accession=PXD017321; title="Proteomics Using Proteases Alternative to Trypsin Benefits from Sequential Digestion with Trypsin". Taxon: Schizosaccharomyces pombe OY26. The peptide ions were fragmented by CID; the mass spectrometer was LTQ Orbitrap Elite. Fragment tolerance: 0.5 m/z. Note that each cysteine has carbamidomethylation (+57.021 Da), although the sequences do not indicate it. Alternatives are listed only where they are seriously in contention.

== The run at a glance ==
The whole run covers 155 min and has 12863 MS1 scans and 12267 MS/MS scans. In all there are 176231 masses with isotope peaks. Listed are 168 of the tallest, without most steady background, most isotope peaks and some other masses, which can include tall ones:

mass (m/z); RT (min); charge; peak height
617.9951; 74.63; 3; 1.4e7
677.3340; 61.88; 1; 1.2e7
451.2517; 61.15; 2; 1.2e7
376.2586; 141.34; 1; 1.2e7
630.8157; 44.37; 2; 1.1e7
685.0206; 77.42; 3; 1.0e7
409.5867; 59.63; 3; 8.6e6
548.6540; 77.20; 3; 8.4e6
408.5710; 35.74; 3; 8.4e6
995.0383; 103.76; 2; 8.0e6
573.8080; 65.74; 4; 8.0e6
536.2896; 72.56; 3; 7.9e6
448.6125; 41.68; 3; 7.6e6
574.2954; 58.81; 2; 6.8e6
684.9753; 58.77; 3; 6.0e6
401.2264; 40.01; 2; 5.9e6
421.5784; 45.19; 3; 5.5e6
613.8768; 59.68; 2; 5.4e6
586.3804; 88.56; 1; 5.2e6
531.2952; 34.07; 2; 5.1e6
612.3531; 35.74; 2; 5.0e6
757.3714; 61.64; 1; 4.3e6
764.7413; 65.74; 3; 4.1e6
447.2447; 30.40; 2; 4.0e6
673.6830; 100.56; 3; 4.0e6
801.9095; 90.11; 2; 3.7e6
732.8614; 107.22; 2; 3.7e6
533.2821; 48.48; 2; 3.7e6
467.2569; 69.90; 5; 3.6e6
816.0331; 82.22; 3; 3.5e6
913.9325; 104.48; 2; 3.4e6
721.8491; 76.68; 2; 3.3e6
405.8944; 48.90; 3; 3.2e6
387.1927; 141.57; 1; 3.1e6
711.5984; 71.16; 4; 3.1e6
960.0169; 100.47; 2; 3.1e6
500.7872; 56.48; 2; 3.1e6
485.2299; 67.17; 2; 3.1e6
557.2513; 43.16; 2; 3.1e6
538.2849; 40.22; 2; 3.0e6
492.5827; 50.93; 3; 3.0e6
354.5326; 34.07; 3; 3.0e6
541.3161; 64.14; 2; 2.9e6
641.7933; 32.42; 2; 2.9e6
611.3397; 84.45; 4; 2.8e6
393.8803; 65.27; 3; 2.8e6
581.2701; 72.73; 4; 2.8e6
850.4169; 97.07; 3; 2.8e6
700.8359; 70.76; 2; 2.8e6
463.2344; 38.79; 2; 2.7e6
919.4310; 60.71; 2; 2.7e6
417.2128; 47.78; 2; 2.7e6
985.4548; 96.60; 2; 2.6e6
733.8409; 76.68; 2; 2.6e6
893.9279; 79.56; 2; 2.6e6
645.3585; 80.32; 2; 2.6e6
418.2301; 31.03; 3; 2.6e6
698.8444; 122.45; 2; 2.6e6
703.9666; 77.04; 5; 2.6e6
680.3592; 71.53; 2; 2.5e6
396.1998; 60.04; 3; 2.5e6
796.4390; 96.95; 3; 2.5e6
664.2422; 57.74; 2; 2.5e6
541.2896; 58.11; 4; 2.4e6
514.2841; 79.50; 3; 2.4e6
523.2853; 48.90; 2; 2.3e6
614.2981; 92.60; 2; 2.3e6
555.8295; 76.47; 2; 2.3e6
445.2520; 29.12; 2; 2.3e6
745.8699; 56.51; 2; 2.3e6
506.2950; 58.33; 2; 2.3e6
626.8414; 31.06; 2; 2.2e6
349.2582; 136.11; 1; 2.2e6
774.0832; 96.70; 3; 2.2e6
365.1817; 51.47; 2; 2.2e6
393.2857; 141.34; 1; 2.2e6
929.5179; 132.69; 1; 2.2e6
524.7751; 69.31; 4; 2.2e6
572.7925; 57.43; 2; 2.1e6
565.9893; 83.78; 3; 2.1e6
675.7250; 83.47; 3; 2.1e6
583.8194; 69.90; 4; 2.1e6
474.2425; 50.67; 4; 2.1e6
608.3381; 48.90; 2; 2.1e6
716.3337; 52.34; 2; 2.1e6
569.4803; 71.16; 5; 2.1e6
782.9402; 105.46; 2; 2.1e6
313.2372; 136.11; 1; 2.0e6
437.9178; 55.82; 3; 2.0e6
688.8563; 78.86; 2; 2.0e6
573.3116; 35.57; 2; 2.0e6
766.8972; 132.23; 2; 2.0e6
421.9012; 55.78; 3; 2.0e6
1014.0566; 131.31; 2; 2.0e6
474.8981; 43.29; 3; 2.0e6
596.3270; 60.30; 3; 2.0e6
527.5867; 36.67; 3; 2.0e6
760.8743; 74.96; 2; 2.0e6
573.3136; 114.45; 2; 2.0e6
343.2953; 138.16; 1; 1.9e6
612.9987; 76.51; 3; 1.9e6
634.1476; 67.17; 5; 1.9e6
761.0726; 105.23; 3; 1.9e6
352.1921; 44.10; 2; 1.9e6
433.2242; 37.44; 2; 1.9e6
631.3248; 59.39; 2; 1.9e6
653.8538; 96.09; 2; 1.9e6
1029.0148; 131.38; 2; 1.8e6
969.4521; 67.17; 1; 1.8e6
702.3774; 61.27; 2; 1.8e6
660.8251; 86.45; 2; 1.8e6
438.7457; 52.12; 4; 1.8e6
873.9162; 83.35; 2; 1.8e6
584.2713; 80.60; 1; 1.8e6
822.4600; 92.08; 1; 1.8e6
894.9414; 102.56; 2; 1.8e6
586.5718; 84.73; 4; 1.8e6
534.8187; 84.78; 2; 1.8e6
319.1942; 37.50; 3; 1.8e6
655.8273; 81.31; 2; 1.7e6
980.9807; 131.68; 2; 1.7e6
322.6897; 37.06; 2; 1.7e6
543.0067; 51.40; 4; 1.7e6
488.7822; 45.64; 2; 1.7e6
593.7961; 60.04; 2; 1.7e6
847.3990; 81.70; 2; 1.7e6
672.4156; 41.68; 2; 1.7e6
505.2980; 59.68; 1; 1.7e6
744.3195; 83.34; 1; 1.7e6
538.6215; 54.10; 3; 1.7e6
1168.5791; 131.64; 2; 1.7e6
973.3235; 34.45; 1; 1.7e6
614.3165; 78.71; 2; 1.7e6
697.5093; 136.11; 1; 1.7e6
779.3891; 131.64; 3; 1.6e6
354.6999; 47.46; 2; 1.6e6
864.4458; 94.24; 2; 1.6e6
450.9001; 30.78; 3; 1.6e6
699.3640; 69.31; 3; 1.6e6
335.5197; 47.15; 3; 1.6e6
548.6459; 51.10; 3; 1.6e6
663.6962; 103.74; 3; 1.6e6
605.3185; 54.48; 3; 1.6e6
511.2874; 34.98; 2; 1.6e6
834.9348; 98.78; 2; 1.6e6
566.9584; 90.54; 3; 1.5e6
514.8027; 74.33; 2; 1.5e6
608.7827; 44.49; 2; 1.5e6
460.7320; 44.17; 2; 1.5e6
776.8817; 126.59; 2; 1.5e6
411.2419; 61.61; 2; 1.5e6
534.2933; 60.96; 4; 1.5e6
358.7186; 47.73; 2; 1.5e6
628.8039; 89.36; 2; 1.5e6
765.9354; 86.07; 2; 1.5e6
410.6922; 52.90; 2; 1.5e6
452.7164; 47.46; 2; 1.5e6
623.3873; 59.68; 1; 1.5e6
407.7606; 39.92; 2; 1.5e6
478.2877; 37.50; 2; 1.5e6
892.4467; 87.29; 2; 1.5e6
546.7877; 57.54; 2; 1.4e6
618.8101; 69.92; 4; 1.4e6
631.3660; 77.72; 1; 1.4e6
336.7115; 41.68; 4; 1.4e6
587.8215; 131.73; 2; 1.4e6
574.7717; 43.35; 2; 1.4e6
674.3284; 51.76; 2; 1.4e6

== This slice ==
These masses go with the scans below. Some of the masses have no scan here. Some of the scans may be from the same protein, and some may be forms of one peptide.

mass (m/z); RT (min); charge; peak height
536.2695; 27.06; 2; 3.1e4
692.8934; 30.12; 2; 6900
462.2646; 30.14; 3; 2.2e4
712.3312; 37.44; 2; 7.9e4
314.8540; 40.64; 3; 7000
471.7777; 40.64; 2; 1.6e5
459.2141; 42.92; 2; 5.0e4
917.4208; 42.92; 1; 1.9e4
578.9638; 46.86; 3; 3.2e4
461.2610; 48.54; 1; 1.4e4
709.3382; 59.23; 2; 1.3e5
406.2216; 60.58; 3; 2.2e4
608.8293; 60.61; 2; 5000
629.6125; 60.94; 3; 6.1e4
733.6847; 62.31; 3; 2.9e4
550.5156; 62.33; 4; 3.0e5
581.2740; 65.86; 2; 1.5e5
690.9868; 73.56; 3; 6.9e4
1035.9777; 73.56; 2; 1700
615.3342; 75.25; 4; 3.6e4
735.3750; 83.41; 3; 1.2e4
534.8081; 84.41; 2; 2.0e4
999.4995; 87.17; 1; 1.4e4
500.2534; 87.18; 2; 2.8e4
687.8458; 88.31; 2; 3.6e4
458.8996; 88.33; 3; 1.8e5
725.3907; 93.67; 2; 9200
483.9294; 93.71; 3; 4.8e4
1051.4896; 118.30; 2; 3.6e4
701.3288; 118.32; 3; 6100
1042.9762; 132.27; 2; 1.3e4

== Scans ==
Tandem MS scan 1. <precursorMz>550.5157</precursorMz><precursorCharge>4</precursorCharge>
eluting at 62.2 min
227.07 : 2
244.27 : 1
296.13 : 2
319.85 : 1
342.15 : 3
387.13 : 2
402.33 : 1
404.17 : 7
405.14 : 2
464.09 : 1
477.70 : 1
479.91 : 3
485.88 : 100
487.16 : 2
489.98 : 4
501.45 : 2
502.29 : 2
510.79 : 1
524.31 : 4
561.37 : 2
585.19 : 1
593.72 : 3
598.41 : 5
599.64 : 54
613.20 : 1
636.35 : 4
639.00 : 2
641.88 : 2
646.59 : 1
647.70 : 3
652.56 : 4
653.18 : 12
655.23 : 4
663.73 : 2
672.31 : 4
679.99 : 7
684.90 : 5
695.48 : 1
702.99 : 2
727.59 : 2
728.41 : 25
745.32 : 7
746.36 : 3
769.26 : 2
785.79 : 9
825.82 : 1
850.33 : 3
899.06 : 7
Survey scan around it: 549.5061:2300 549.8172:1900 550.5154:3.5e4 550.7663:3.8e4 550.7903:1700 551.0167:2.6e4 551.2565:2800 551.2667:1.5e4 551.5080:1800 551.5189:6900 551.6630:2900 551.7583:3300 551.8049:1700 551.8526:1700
Annotation:
ion	m/z
y14(3+)	485.88
y15(2+) +D	785.79
y17(3+) +PE	599.64
b3 +WGC	404.17
b6 +PED	745.32
b11(2+)	653.18
b3 13C	405.14
b6 13C	746.36
Rank 1: WGCPEDPSGRYQAGHVAALK
Confidence: 99%
Other candidates: none close
Protein: Probable asparagine synthetase [glutamine-hydrolyzing] (asn1, P78753)

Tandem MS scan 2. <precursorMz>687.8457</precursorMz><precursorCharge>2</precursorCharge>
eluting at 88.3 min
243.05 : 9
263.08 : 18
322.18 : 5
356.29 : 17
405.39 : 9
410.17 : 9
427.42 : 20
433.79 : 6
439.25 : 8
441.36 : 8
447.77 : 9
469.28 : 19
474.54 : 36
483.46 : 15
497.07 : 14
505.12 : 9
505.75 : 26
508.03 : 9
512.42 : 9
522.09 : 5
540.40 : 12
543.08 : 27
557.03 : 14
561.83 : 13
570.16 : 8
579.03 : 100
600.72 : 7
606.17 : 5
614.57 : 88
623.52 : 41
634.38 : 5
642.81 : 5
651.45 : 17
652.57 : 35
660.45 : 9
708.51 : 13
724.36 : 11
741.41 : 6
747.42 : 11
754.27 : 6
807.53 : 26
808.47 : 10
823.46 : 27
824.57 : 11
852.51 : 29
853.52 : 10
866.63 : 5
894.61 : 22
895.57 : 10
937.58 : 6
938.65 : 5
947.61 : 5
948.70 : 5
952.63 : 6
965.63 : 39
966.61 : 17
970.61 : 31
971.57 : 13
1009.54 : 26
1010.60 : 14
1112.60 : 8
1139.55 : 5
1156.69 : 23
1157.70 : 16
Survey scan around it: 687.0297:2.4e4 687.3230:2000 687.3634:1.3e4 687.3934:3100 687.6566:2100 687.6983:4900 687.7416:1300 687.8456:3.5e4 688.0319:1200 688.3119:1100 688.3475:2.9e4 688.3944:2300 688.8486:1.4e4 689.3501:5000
Annotation:
ion	m/z
y2 +DE	263.08
y3 +F	410.17
y5 +KL	651.45
y6 +R	807.53
y7 +Y	970.61
y8 +W	1156.69
y8(2+)	579.03
y9(2+) +F	652.57
b3 +AFW	405.39
b5 +YR	724.36
b6 +K	852.51
b7 +L	965.63
b7(2+)	483.46
b8 +F	1112.60
b8(2+)	557.03
b9(2+) +D	614.57
y5-NH3	634.38
y7-H2O	952.63
y8-NH3	1139.55
b7-H2O	947.61
b7-H2O(2+)	474.54
a4	540.40
a7	937.58
y6 13C	808.47
b6 13C	853.52
b7 13C	966.61
y7 13C	971.57
y8 13C	1157.70
Rank 1: AFWYRKLFDE
Confidence: 99%
Other candidates: none close
Protein: Probable asparagine synthetase [glutamine-hydrolyzing] (asn1, P78753)

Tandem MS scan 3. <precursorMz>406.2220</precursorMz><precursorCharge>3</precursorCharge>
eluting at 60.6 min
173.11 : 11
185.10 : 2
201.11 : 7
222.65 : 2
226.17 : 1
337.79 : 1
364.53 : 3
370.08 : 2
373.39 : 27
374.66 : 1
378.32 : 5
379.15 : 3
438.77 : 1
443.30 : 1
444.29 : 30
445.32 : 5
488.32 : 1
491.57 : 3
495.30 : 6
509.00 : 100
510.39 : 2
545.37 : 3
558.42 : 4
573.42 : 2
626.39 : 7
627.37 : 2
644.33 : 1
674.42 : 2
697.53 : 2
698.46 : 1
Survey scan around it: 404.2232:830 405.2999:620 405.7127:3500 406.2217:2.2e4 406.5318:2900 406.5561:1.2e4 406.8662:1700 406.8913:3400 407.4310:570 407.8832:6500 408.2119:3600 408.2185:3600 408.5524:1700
Annotation:
ion	m/z
y4	444.29
y8(2+)	509.00
y9(2+) +V	558.42
b6-H2O(2+)	378.32
a2	173.11
y4 13C	445.32
Rank 1: TVMRWVPKAE
Confidence: 99%
Other candidates: none close
Protein: Probable asparagine synthetase [glutamine-hydrolyzing] (asn1, P78753)

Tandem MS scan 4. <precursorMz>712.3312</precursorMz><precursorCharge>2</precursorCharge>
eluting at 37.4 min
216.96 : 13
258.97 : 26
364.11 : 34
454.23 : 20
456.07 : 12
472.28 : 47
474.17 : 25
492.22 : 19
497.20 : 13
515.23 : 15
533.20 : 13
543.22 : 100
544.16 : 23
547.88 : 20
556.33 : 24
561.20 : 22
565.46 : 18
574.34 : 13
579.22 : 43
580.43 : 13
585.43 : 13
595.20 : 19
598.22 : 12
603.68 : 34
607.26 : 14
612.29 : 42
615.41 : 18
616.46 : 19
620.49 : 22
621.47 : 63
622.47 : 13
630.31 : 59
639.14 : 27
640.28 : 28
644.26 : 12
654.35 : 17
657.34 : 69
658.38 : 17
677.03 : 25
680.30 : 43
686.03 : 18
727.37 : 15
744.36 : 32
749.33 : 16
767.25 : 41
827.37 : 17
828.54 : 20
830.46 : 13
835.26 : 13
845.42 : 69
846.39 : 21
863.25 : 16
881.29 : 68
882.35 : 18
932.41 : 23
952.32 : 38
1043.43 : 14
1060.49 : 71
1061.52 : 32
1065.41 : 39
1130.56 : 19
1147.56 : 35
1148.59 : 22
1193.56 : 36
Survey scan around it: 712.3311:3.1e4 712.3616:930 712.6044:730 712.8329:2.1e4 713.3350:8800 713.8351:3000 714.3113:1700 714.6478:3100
Annotation:
ion	m/z
y3 +SEE	364.11
y4 +Q	492.22
y5 +S	579.22
y6 +T	680.30
y7 +S	767.25
y8 +N	881.29
y9 +A	952.32
y10 +L	1065.41
y11 +K	1193.56
b4	472.28
b5 +A	543.22
b6 +N	657.34
b7 +S	744.36
b8 +T	845.42
b9 +S	932.41
b10 +Q	1060.49
b11 +S	1147.56
y4-H2O	474.17
y5-H2O	561.20
b4-H2O	454.23
b6-NH3	640.28
b7-NH3	727.37
b8-H2O	827.37
b10-NH3	1043.43
b11-NH3	1130.56
a5	515.23
b5 13C	544.16
b6 13C	658.38
b8 13C	846.39
y8 13C	882.35
b10 13C	1061.52
b11 13C	1148.59
Rank 1: TEKLANSTSQSEE
Confidence: 99%
Other candidates: none close
Protein: Probable asparagine synthetase [glutamine-hydrolyzing] (asn1, P78753)

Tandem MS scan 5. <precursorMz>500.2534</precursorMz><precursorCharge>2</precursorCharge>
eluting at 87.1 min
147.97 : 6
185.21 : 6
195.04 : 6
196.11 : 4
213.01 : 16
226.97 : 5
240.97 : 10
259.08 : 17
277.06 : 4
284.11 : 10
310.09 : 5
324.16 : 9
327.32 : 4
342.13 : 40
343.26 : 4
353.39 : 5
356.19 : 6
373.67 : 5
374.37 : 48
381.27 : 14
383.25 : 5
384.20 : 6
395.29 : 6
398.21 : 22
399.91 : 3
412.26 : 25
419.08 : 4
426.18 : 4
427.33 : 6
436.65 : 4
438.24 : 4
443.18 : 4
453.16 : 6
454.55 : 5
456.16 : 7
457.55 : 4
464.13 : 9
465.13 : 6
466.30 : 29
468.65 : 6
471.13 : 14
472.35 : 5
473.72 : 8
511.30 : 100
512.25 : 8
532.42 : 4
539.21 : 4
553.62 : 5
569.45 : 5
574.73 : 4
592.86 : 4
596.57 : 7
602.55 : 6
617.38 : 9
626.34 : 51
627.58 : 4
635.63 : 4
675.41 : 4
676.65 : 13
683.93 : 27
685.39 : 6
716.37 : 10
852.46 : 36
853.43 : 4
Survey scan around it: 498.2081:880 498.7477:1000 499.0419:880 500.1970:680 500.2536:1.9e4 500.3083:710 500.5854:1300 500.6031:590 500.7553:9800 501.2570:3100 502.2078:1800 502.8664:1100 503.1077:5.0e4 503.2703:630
Annotation:
ion	m/z
y1 +E	147.97
y2 +E	277.06
y3 +P	374.37
y6 +NID	716.37
b3 +VAL	284.11
b4 +N	398.21
b5 +I	511.30
b6 +D	626.34
b8 +PE	852.46
y2-H2O	259.08
y3-H2O	356.19
y4-H2O	471.13
b4-NH3	381.27
b5 13C	512.25
b8 13C	853.43
Rank 1: VALNIDPEE
Confidence: 99%
Other candidates: none close
Protein: Probable asparagine synthetase [glutamine-hydrolyzing] (asn1, P78753)

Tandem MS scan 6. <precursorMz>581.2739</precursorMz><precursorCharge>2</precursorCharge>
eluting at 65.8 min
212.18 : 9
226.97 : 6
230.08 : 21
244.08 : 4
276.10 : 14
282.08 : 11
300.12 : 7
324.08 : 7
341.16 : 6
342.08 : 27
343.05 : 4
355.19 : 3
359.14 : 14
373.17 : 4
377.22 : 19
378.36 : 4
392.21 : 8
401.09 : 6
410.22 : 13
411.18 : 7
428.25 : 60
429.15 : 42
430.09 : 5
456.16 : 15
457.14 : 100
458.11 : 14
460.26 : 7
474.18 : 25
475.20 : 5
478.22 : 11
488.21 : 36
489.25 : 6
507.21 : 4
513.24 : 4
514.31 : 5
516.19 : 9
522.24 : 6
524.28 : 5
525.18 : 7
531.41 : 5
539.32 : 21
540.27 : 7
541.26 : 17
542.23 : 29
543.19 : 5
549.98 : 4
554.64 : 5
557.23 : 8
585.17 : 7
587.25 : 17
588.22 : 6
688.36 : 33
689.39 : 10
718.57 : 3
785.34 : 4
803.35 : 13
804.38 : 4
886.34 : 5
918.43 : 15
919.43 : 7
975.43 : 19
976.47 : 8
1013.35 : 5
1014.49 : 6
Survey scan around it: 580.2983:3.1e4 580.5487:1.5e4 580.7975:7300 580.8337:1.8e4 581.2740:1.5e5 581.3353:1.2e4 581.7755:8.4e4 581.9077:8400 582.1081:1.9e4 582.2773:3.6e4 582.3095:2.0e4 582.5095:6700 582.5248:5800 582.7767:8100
Annotation:
ion	m/z
y2 +KE	276.10
y3 +T	377.22
y4 +T	478.22
y6 +IP	688.36
y7 +D	803.35
y8 +D	918.43
y9 +G	975.43
y9(2+)	488.21
b2 +WG	244.08
b3 +D	359.14
b4 +D	474.18
b5 +I	587.25
b7 +PT	785.34
b8 +T	886.34
b9 +K	1014.49
y4-H2O	460.26
y5-H2O	557.23
b3-H2O	341.16
b3-NH3	342.08
b4-H2O	456.16
y3 13C	378.36
b4 13C	475.20
b5 13C	588.22
y6 13C	689.39
y7 13C	804.38
y8 13C	919.43
y9 13C	976.47
Rank 1: WGDDIPTTKE
Confidence: 99%
Other candidates: none close
Protein: Probable asparagine synthetase [glutamine-hydrolyzing] (asn1, P78753)

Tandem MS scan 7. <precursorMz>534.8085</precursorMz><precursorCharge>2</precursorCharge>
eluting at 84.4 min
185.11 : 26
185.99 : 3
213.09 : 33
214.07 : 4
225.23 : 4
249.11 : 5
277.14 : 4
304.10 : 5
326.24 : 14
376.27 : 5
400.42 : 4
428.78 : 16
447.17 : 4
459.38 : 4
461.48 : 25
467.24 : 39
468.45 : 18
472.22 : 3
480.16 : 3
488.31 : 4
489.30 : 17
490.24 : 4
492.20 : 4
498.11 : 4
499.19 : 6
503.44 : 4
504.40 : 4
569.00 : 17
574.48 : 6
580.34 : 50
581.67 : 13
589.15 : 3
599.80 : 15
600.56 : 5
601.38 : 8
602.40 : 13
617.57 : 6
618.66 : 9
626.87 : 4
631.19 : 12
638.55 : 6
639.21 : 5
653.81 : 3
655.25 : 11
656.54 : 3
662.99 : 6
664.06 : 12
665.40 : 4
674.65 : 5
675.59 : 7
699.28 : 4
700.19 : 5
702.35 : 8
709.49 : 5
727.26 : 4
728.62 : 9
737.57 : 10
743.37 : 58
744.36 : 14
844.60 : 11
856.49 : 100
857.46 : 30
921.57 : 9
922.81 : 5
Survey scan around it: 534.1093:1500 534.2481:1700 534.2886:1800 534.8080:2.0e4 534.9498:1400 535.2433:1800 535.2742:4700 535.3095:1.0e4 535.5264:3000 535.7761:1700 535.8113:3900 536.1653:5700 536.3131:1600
Annotation:
ion	m/z
y2 +RE	304.10
y3 +Y	467.24
y4 +L	580.34
y5 +Y	743.37
y6 +L	856.49
y6(2+)	428.78
b2 +VI	213.09
b3 +L	326.24
b4 +Y	489.30
b5 +L	602.40
b7 +YR	921.57
b7(2+)	461.48
a2	185.11
b4 13C	490.24
y5 13C	744.36
y6 13C	857.46
Rank 1: VILYLYRE
Confidence: 99%
Other candidates: none close
Protein: Probable asparagine synthetase [glutamine-hydrolyzing] (asn1, P78753)

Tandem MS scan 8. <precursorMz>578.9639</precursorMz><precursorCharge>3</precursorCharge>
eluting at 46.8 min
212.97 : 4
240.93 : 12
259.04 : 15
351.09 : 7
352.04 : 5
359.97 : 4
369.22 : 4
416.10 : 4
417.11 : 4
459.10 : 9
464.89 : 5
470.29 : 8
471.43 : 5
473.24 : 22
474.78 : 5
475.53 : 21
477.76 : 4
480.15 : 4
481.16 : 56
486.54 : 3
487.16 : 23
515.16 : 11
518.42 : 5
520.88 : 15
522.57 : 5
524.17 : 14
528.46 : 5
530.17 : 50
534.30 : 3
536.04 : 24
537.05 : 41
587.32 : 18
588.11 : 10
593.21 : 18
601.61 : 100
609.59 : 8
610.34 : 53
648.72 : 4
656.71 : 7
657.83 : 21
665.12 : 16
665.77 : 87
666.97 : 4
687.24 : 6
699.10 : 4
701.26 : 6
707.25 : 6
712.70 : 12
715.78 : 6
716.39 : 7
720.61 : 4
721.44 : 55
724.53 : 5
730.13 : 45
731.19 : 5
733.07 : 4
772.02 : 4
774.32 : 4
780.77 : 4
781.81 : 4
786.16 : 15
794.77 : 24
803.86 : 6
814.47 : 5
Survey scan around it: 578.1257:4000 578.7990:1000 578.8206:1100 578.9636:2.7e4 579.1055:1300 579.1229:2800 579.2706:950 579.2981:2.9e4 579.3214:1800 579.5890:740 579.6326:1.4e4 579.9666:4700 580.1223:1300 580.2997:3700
Annotation: no assignments
Rank 1: unassigned

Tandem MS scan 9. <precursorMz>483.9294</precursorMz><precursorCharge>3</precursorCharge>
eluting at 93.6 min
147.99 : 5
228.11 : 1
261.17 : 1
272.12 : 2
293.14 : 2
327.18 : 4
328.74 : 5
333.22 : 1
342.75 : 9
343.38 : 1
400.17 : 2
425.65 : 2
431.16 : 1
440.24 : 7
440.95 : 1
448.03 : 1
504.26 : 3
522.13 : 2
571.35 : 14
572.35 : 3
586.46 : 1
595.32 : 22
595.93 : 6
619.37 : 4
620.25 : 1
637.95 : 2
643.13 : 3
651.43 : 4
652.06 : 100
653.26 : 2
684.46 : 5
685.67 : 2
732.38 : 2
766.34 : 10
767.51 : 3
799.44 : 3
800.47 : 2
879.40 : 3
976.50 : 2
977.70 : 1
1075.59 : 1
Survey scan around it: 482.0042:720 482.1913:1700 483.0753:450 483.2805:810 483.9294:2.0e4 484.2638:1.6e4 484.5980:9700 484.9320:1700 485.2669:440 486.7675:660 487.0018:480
Annotation:
ion	m/z
y1 +E	147.99
y2 +L	261.17
y5 +KDF	651.43
y6 +D	766.34
y7 +L	879.40
y7(2+)	440.24
b2 +AR	228.11
b3 +V	327.18
b5 +PF	571.35
b6 +L	684.46
b6(2+)	342.75
b7 +D	799.44
b10(2+) +KDF	595.32
b11(2+) +L	652.06
b5 13C	572.35
y6 13C	767.51
b7 13C	800.47
Rank 1: ARVPFLDKDFLE
Confidence: 99%
Other candidates: none close
Protein: Probable asparagine synthetase [glutamine-hydrolyzing] (asn1, P78753)

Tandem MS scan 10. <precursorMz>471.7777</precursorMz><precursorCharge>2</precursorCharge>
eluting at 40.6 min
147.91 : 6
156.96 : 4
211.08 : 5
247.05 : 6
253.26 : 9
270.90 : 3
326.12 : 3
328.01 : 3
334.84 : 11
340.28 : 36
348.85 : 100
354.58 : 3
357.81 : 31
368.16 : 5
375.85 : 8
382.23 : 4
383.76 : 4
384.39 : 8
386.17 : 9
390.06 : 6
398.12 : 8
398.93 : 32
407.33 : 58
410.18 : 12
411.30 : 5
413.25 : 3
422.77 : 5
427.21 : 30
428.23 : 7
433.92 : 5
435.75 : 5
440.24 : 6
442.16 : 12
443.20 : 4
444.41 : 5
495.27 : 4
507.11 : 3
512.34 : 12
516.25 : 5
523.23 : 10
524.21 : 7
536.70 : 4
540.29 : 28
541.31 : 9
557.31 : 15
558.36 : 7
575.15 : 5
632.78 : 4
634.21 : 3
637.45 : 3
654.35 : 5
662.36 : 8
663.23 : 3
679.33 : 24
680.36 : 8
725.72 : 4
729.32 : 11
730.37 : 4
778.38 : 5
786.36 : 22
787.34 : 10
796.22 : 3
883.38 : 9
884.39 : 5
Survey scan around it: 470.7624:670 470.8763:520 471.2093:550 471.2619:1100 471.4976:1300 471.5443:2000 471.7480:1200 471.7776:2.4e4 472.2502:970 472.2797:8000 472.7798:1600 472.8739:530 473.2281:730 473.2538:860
Annotation:
ion	m/z
y1 +E	147.91
y2 +V	247.05
y4 +LR	516.25
y7 +GGV	729.32
y8 +G	786.36
b5	427.21
b6 +L	540.29
b7(2+) +R	348.85
y3-NH3	386.17
y6-H2O	654.35
b3-H2O	253.26
b5-NH3	410.18
b6-NH3	523.23
b7-NH3	679.33
b8-NH3	778.38
a6	512.34
b5-NH3 13C	411.30
b5 13C	428.23
b6 13C	541.31
b7-NH3 13C	680.36
y7 13C	730.37
y8 13C	787.34
Rank 1: RGGGVLRVE
Confidence: 99%
Other candidates: none close
Protein: Pre-mRNA-splicing factor srp1 (srp1, Q10193)

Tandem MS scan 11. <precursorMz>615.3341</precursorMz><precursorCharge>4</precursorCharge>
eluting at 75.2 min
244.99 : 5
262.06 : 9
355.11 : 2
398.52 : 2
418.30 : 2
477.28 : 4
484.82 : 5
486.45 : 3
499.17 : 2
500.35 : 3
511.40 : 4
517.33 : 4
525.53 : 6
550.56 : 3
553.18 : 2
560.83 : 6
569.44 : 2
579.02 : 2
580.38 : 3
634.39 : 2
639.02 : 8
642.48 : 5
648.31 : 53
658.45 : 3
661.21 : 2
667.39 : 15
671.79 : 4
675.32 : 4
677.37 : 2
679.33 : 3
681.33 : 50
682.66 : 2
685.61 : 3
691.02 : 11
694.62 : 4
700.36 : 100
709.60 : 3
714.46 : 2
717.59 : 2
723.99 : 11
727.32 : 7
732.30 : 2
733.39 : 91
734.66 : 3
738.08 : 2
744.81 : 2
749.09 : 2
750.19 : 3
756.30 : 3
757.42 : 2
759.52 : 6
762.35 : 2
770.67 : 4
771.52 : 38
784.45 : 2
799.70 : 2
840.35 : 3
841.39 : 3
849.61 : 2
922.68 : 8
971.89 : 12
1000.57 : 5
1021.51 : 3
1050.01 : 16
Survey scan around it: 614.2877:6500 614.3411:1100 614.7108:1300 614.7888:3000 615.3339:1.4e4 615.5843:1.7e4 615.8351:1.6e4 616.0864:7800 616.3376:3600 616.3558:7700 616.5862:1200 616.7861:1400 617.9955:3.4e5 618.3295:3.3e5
Annotation: no assignments
Rank 1: none found

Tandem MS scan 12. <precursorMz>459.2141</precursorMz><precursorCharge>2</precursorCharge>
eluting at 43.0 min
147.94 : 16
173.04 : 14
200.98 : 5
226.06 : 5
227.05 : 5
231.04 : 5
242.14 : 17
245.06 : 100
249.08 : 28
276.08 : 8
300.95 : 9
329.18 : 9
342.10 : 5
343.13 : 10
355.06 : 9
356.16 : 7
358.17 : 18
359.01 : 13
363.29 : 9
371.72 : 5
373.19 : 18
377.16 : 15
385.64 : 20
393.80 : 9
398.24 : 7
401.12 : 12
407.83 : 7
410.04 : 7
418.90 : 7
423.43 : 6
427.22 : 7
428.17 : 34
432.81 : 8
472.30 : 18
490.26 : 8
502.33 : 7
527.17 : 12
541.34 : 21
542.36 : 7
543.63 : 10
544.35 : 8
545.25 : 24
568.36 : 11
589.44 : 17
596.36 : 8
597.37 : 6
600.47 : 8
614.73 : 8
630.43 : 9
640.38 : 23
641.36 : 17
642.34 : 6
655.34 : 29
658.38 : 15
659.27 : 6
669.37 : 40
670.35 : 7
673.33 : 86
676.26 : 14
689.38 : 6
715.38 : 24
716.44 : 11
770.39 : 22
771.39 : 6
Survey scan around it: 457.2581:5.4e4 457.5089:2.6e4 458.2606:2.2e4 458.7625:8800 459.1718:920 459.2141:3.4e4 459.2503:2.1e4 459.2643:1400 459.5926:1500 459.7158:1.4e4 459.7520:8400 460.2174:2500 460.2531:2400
Annotation:
ion	m/z
y1 +E	147.94
y2 +P	245.06
y3 +Q	373.19
y4 +E	502.33
b4	329.18
b6 +SE	545.25
b7 +Q	673.33
b8 +P	770.39
b5-H2O	398.24
b6-H2O	527.17
b7-H2O	655.34
b8 13C	771.39
Rank 1: VSAASEQPE
Confidence: 99%
Other candidates: none close
Protein: Pre-mRNA-splicing factor srp1 (srp1, Q10193)

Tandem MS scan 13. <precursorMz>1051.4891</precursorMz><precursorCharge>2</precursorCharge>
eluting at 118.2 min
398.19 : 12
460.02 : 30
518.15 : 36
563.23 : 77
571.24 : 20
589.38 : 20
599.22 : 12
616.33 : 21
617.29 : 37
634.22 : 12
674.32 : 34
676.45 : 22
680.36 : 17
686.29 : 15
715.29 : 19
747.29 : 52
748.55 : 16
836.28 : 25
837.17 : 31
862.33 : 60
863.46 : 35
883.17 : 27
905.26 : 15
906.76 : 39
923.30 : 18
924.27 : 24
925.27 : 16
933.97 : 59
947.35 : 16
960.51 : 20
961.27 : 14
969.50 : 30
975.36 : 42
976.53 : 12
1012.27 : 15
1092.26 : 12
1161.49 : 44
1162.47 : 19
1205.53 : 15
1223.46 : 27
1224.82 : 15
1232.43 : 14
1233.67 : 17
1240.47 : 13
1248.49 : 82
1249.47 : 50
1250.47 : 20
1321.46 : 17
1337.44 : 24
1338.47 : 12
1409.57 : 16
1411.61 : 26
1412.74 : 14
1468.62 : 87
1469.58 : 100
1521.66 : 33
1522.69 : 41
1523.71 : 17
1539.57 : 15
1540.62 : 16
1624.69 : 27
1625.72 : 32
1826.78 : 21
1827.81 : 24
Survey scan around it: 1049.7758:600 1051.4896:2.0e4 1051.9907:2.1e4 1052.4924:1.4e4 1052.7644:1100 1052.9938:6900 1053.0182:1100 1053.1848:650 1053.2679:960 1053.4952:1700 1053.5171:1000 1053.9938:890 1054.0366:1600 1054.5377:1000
Annotation:
ion	m/z
y5	563.23
y6 +L	676.45
y7 +A	747.29
y8 +D	862.33
y9 +I	975.36
y10 +W	1161.49
y11 +S	1248.49
y12 +Y	1411.61
y13 +G	1468.62
y15 +GV	1624.69
y17 +SD	1826.78
b6	634.22
b11	1240.47
b14 +DAL	1539.57
b4-H2O	460.02
b5-NH3	518.15
b8-H2O	836.28
b8-NH3	837.17
b9-H2O	923.30
b9-NH3	924.27
b11-NH3	1223.46
b12-H2O	1337.44
b13-NH3	1409.57
b14-H2O	1521.66
y8 13C	863.46
b9-NH3 13C	925.27
y9 13C	976.53
y10 13C	1162.47
y11 13C	1249.47
y12 13C	1412.74
y13 13C	1469.58
b14 13C	1540.62
y15 13C	1625.72
y17 13C	1827.81
Rank 1: QFSDGVGYSWIDALKDTAE
Confidence: 99%
Other candidates: none close
Protein: Probable asparagine synthetase [glutamine-hydrolyzing] (asn1, P78753)

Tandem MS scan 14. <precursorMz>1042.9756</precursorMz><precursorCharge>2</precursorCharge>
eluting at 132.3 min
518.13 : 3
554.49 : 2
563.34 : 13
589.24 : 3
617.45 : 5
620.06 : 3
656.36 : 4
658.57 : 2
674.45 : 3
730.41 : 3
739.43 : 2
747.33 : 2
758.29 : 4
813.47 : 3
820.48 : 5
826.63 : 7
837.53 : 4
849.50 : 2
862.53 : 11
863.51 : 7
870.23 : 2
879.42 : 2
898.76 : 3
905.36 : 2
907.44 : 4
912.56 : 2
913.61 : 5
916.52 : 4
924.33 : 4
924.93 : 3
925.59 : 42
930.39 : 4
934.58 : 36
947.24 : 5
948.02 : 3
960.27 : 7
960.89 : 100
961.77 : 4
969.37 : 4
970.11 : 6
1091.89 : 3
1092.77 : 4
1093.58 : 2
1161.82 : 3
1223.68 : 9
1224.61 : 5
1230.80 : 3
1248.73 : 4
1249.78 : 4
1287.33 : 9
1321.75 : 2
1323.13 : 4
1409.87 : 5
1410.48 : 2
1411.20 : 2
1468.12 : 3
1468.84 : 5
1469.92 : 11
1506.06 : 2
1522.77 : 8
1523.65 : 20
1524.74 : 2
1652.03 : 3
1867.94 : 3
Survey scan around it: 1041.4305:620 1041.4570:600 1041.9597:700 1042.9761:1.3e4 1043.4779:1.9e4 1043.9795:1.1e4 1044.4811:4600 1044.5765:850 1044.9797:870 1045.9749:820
Compared with scan 13, the neutral mass is about 17.03 Da lighter. The peaks in common include that scan's y5, y8, y10, y11 and y13. Shifted by that mass: scan 13's b6 to 617.45, b11 to 1223.68, b14 to 1522.77.
Annotation:
ion	m/z
y5	563.34
y8 +DAL	862.53
y10 +WI	1161.82
y11 +S	1248.73
y13 +GY	1468.84
b6	617.45
b7 +G	674.45
b8 +Y	837.53
b11 +SWI	1223.68
b14 +DAL	1522.77
y7-NH3	730.41
y11-H2O	1230.80
b7-H2O	656.36
b8-NH3	820.48
b9-NH3	907.44
y8 13C	863.51
b11 13C	1224.61
Rank 1: [Gln->pyro-Glu]-QFSDGVGYSWIDALKDTAE
Confidence: 99%
Other candidates: none close
Protein: Probable asparagine synthetase [glutamine-hydrolyzing] (asn1, P78753)

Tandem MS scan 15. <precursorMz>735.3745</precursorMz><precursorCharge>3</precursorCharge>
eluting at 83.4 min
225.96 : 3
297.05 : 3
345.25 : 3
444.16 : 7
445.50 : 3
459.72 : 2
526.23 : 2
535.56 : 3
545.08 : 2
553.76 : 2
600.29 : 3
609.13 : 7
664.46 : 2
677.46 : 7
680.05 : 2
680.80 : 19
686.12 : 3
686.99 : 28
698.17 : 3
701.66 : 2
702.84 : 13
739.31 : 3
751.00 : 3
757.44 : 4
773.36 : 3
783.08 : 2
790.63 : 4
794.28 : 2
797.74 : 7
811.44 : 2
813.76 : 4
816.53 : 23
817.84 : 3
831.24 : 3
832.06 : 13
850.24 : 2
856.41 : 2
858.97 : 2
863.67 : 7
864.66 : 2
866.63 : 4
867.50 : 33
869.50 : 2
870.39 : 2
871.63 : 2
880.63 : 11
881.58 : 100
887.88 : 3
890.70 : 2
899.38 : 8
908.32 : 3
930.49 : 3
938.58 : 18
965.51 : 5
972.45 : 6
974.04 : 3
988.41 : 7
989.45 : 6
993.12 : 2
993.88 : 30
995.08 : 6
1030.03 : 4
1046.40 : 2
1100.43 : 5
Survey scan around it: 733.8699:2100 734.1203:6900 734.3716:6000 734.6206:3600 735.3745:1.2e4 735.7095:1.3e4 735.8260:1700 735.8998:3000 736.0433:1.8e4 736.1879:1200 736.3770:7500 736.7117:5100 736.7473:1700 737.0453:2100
Annotation:
ion	m/z
y4	444.16
y16(2+)	972.45
b8	988.41
b14(2+)	880.63
b16(2+) +PK	993.88
y7-H2O	867.50
b7-NH3	856.41
b17-NH3(3+) or b17-H2O(3+)	680.80
b8 13C	989.45
Rank 1: IFPRQCADTVMRWVPKAE
Confidence: 90%
Other candidates: none close
Protein: Probable asparagine synthetase [glutamine-hydrolyzing] (asn1, P78753)

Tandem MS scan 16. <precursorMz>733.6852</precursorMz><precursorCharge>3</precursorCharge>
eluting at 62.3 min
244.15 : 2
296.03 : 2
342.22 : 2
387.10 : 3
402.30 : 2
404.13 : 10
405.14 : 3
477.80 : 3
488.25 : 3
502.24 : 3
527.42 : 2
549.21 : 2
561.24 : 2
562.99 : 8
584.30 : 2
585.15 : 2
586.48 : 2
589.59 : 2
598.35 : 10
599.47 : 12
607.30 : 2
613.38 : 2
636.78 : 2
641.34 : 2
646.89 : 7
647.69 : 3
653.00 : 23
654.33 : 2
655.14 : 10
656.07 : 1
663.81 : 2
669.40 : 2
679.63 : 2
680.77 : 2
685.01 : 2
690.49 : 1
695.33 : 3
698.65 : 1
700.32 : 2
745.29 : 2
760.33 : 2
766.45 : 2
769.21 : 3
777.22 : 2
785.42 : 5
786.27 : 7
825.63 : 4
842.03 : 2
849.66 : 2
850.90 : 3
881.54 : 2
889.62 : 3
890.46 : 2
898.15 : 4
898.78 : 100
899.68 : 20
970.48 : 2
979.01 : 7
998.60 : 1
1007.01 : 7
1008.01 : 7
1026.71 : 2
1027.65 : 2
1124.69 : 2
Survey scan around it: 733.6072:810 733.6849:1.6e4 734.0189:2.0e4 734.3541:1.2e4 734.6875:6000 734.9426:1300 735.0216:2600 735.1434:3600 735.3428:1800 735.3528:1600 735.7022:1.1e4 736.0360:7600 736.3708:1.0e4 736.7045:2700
Same neutral mass as scan 1, in a different charge state and at about the same time. Recurring here: scan 1's b3, y15(2+) and y17(3+).
Annotation:
ion	m/z
y4	402.30
y7 +GHV	695.33
y8 +A	766.45
y15(2+)	785.42
y17(2+) +PE	898.78
y17(3+)	599.47
y19(2+) +GC	1007.01
b3 +WGC	404.13
b18(2+)	970.48
y11-H2O(2+)	598.35
y18(3+) or b11(2+)	653.00
b3 13C	405.14
Rank 1: WGCPEDPSGRYQAGHVAALK
Confidence: 99%
Other candidates: none close
Protein: Probable asparagine synthetase [glutamine-hydrolyzing] (asn1, P78753)

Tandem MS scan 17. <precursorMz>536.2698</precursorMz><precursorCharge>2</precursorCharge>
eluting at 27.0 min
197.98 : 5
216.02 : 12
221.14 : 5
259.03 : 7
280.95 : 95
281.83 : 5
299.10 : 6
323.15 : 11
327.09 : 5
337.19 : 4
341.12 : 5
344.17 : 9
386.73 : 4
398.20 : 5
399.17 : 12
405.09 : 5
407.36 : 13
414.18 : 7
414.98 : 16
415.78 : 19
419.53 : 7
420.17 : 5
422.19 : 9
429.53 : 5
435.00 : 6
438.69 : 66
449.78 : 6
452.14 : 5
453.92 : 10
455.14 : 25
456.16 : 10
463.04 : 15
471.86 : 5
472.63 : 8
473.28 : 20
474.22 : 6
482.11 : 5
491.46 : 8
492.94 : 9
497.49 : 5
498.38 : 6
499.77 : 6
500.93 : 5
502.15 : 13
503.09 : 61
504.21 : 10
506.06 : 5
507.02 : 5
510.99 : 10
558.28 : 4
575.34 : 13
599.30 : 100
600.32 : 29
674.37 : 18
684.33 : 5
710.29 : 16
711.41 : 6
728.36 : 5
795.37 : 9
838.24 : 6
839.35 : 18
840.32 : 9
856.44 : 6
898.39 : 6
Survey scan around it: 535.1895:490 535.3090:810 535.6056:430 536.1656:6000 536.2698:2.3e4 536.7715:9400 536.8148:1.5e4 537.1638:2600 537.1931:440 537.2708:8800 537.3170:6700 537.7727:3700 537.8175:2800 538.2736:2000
Annotation:
ion	m/z
y3 +KEE	405.09
y4 +P	502.15
y5 +P	599.30
y6 +E	728.36
y7 +Q	856.44
y8(2+) +K	492.94
b2 +SK	216.02
b3 +Q	344.17
b4 +E	473.28
b7 +PPK	795.37
y2-H2O	259.03
y6-H2O	710.29
y7-H2O	838.24
y7-NH3	839.35
b2-H2O	197.98
b3-NH3	327.09
b4-H2O	455.14
b4 13C	474.22
y5 13C	600.32
y6-H2O 13C	711.41
y7-NH3 13C	840.32
Rank 1: SKQEPPKEE
Confidence: 99%
Other candidates: none close
Protein: Pre-mRNA-splicing factor srp1 (srp1, Q10193)

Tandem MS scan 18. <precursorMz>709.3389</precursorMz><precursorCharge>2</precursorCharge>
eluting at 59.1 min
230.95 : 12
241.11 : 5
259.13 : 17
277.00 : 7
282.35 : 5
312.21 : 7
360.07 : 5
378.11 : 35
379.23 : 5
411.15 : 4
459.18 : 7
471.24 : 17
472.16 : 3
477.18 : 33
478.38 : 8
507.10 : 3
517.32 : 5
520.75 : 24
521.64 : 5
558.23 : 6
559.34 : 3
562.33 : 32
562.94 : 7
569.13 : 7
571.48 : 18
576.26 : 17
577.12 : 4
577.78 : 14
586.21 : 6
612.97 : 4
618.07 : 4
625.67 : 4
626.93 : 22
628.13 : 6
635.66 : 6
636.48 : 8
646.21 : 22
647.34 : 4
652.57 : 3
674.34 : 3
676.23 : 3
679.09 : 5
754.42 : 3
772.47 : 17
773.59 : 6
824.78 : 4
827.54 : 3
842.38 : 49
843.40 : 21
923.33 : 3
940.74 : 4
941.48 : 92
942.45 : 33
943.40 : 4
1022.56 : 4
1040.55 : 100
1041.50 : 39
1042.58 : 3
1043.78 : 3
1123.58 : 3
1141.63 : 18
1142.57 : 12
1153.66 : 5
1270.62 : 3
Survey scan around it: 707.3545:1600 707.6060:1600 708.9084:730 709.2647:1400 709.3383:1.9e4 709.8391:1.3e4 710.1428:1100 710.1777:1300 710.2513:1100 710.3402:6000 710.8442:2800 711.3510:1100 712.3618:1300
Annotation:
ion	m/z
y2 +EE	277.00
y3 +T	378.11
y4 +V	477.18
y5 +V	576.26
y7 +PV	772.47
b5	517.32
b6 +E	646.21
b8 +PV	842.38
b9 +V	941.48
b9(2+)	471.24
b10 +V	1040.55
b10(2+)	520.75
b11 +T	1141.63
b11(2+)	571.48
b12 +E	1270.62
y2-H2O	259.13
y3-H2O	360.07
y4-H2O	459.18
y5-H2O	558.23
y7-H2O	754.42
b9-H2O	923.33
b10-H2O	1022.56
b11-H2O	1123.58
b12-H2O(2+)	626.93
y3 13C	379.23
y4 13C	478.38
y5-H2O 13C	559.34
y5 13C	577.12
b6 13C	647.34
y7 13C	773.59
b8 13C	843.40
b9 13C	942.45
b10 13C	1041.50
b11 13C	1142.57
Rank 1: SGEKDEPVVVTEE
Confidence: 99%
Other candidates: none close
Protein: ADP-ribosylation factor GTPase-activating protein glo3 (glo3, Q10367)

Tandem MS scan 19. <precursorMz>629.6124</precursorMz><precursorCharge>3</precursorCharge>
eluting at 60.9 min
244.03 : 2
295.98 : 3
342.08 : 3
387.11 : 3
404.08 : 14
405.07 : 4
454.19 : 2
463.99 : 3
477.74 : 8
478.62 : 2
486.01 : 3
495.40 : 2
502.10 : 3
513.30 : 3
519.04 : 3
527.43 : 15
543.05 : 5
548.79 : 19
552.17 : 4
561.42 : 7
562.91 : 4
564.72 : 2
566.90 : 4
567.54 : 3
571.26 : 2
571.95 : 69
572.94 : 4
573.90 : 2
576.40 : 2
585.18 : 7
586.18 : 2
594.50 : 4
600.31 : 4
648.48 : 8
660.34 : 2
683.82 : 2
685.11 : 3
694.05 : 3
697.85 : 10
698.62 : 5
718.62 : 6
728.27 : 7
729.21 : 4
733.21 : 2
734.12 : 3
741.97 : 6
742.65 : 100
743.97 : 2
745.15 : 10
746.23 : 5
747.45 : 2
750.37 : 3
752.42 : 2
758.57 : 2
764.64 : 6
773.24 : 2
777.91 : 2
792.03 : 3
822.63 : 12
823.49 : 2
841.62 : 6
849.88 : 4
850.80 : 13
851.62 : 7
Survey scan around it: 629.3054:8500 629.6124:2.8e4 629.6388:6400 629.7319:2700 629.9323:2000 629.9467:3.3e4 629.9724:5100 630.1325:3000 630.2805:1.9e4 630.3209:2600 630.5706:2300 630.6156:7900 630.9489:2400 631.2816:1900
Compared with scan 16, the neutral mass is about 312.22 Da lighter. The peaks in common include scan 16's b3. Moved by the same mass, divided by the ion's charge: that scan's y8 to 454.19 (y5 here), y17(2+) to 742.65 (y14(2+) here), y19(2+) to 850.80 (y16(2+) here).
Annotation:
ion	m/z
y5	454.19
y14(2+)	742.65
y15(2+) +C	822.63
y15(3+)	548.79
y16(2+) +G	850.80
b2 +WG	244.03
b3 +C	404.08
y11(2+) or b10(2+)	571.95
b6 or y7	745.15
b3 13C	405.07
Rank 1: WGCPEDPSGRYQAGHVA
Confidence: 99%
Other candidates: none close
Protein: Probable asparagine synthetase [glutamine-hydrolyzing] (asn1, P78753)

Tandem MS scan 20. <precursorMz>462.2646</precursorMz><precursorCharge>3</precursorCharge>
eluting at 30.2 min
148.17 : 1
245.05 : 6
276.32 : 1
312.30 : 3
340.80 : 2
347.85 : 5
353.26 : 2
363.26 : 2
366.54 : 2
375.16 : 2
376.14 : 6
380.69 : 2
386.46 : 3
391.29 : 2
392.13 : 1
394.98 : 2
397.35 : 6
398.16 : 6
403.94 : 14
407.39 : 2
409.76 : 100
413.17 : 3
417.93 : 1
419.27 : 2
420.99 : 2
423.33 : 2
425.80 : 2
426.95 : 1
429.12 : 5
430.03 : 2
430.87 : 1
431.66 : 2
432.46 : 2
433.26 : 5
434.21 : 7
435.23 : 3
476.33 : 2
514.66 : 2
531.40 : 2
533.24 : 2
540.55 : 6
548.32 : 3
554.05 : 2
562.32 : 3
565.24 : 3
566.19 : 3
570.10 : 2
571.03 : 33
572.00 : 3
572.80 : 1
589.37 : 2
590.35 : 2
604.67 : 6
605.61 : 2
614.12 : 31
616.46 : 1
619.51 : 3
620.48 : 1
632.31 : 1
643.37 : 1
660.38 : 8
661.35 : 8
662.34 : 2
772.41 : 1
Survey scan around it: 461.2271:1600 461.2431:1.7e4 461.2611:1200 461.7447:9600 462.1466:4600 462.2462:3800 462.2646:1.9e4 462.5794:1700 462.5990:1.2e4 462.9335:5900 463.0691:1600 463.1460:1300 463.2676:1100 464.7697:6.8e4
Annotation:
ion	m/z
y4	434.21
y12(2+)	614.12
y12(3+)	409.76
b10(2+)	476.33
b13(2+) +ASK	619.51
y12-H2O(3+) or y12-NH3(3+)	403.94
y4 13C	435.23
Rank 1: SAPTKKPAAVASKE
Confidence: 99%
Other candidates: none close
Protein: ADP-ribosylation factor GTPase-activating protein glo3 (glo3, Q10367)

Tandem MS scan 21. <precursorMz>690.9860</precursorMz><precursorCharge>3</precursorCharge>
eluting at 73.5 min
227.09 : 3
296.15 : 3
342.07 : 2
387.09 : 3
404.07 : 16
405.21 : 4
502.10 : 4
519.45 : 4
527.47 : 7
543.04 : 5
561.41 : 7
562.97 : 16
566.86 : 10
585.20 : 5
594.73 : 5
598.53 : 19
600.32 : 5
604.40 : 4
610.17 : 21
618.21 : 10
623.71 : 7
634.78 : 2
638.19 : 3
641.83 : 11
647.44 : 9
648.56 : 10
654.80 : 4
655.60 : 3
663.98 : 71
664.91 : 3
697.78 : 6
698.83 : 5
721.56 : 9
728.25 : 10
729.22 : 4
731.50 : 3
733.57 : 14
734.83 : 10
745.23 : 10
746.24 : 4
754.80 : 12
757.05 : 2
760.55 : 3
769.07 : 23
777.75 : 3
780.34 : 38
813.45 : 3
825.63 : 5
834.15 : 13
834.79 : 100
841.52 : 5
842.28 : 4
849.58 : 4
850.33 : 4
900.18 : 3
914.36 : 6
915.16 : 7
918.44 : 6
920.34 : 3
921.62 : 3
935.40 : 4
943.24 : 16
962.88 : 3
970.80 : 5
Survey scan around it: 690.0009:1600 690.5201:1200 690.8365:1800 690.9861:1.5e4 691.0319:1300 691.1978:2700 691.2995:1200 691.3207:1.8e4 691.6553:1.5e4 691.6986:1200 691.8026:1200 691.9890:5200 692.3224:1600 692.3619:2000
Against scan 1, this peptide measures about 128.10 Da lighter. Recurring here: that scan's b3 and b6. Moved by the same mass, divided by the ion's charge: that scan's y15(2+) to 721.56 (y14(2+) here).
Annotation:
ion	m/z
y7	638.19
y13(2+)	663.98
y14(2+) +D	721.56
y16(2+) +PE	834.79
y17(2+) +C	914.36
y17(3+)	610.17
y18(2+) +G	943.24
b3 +WGC	404.07
b6 +PED	745.23
b18(3+)	647.44
b3 13C	405.21
b6 13C	746.24
Rank 1: WGCPEDPSGRYQAGHVAAL
Confidence: 99%
Other candidates: none close
Protein: Probable asparagine synthetase [glutamine-hydrolyzing] (asn1, P78753)

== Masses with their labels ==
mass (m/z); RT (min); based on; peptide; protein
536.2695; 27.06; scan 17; SKQEPPKEE; srp1
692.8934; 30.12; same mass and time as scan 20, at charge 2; SAPTKKPAAVASKE; glo3
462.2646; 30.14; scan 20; SAPTKKPAAVASKE; glo3
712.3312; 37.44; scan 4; TEKLANSTSQSEE; asn1
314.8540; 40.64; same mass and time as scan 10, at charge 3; RGGGVLRVE; srp1
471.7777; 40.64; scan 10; RGGGVLRVE; srp1
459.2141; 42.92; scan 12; VSAASEQPE; srp1
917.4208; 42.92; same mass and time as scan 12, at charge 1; VSAASEQPE; srp1
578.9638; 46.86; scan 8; unlabelled; -
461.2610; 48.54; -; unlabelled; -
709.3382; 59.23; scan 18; SGEKDEPVVVTEE; glo3
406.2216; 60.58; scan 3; TVMRWVPKAE; asn1
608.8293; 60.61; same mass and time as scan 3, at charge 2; TVMRWVPKAE; asn1
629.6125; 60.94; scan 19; WGCPEDPSGRYQAGHVA; asn1
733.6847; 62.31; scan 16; WGCPEDPSGRYQAGHVAALK; asn1
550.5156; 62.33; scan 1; WGCPEDPSGRYQAGHVAALK; asn1
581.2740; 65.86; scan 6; WGDDIPTTKE; asn1
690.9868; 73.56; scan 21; WGCPEDPSGRYQAGHVAAL; asn1
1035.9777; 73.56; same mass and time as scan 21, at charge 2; WGCPEDPSGRYQAGHVAAL; asn1
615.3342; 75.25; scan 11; unlabelled; -
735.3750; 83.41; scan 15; IFPRQCADTVMRWVPKAE; asn1
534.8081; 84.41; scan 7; VILYLYRE; asn1
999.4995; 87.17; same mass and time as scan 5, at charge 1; VALNIDPEE; asn1
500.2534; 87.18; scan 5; VALNIDPEE; asn1
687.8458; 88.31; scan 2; AFWYRKLFDE; asn1
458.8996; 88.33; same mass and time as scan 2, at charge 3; AFWYRKLFDE; asn1
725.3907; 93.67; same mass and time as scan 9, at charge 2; ARVPFLDKDFLE; asn1
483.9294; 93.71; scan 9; ARVPFLDKDFLE; asn1
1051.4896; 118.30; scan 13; QFSDGVGYSWIDALKDTAE; asn1
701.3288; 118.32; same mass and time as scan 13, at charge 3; QFSDGVGYSWIDALKDTAE; asn1
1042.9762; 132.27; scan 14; [Gln->pyro-Glu]-QFSDGVGYSWIDALKDTAE; asn1

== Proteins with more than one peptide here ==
- Scans 1, 2, 3, 4, 5, 6, 7, 9, 13, 14, 15, 16, 19 and 21: 12 peptides of Probable asparagine synthetase [glutamine-hydrolyzing] (asn1, P78753). These scans cover residues 102-109, 253-265, 407-427, 467-485 and 500-557 of its 557 residues.
- Scans 10, 12 and 17: 3 peptides of Pre-mRNA-splicing factor srp1 (srp1, Q10193). These scans cover residues 74-82, 234-242 and 258-266 of its 275 residues.
- Scans 18 and 20: 2 peptides of ADP-ribosylation factor GTPase-activating protein glo3 (glo3, Q10367). These scans cover residues 191-203 and 276-289 of its 483 residues.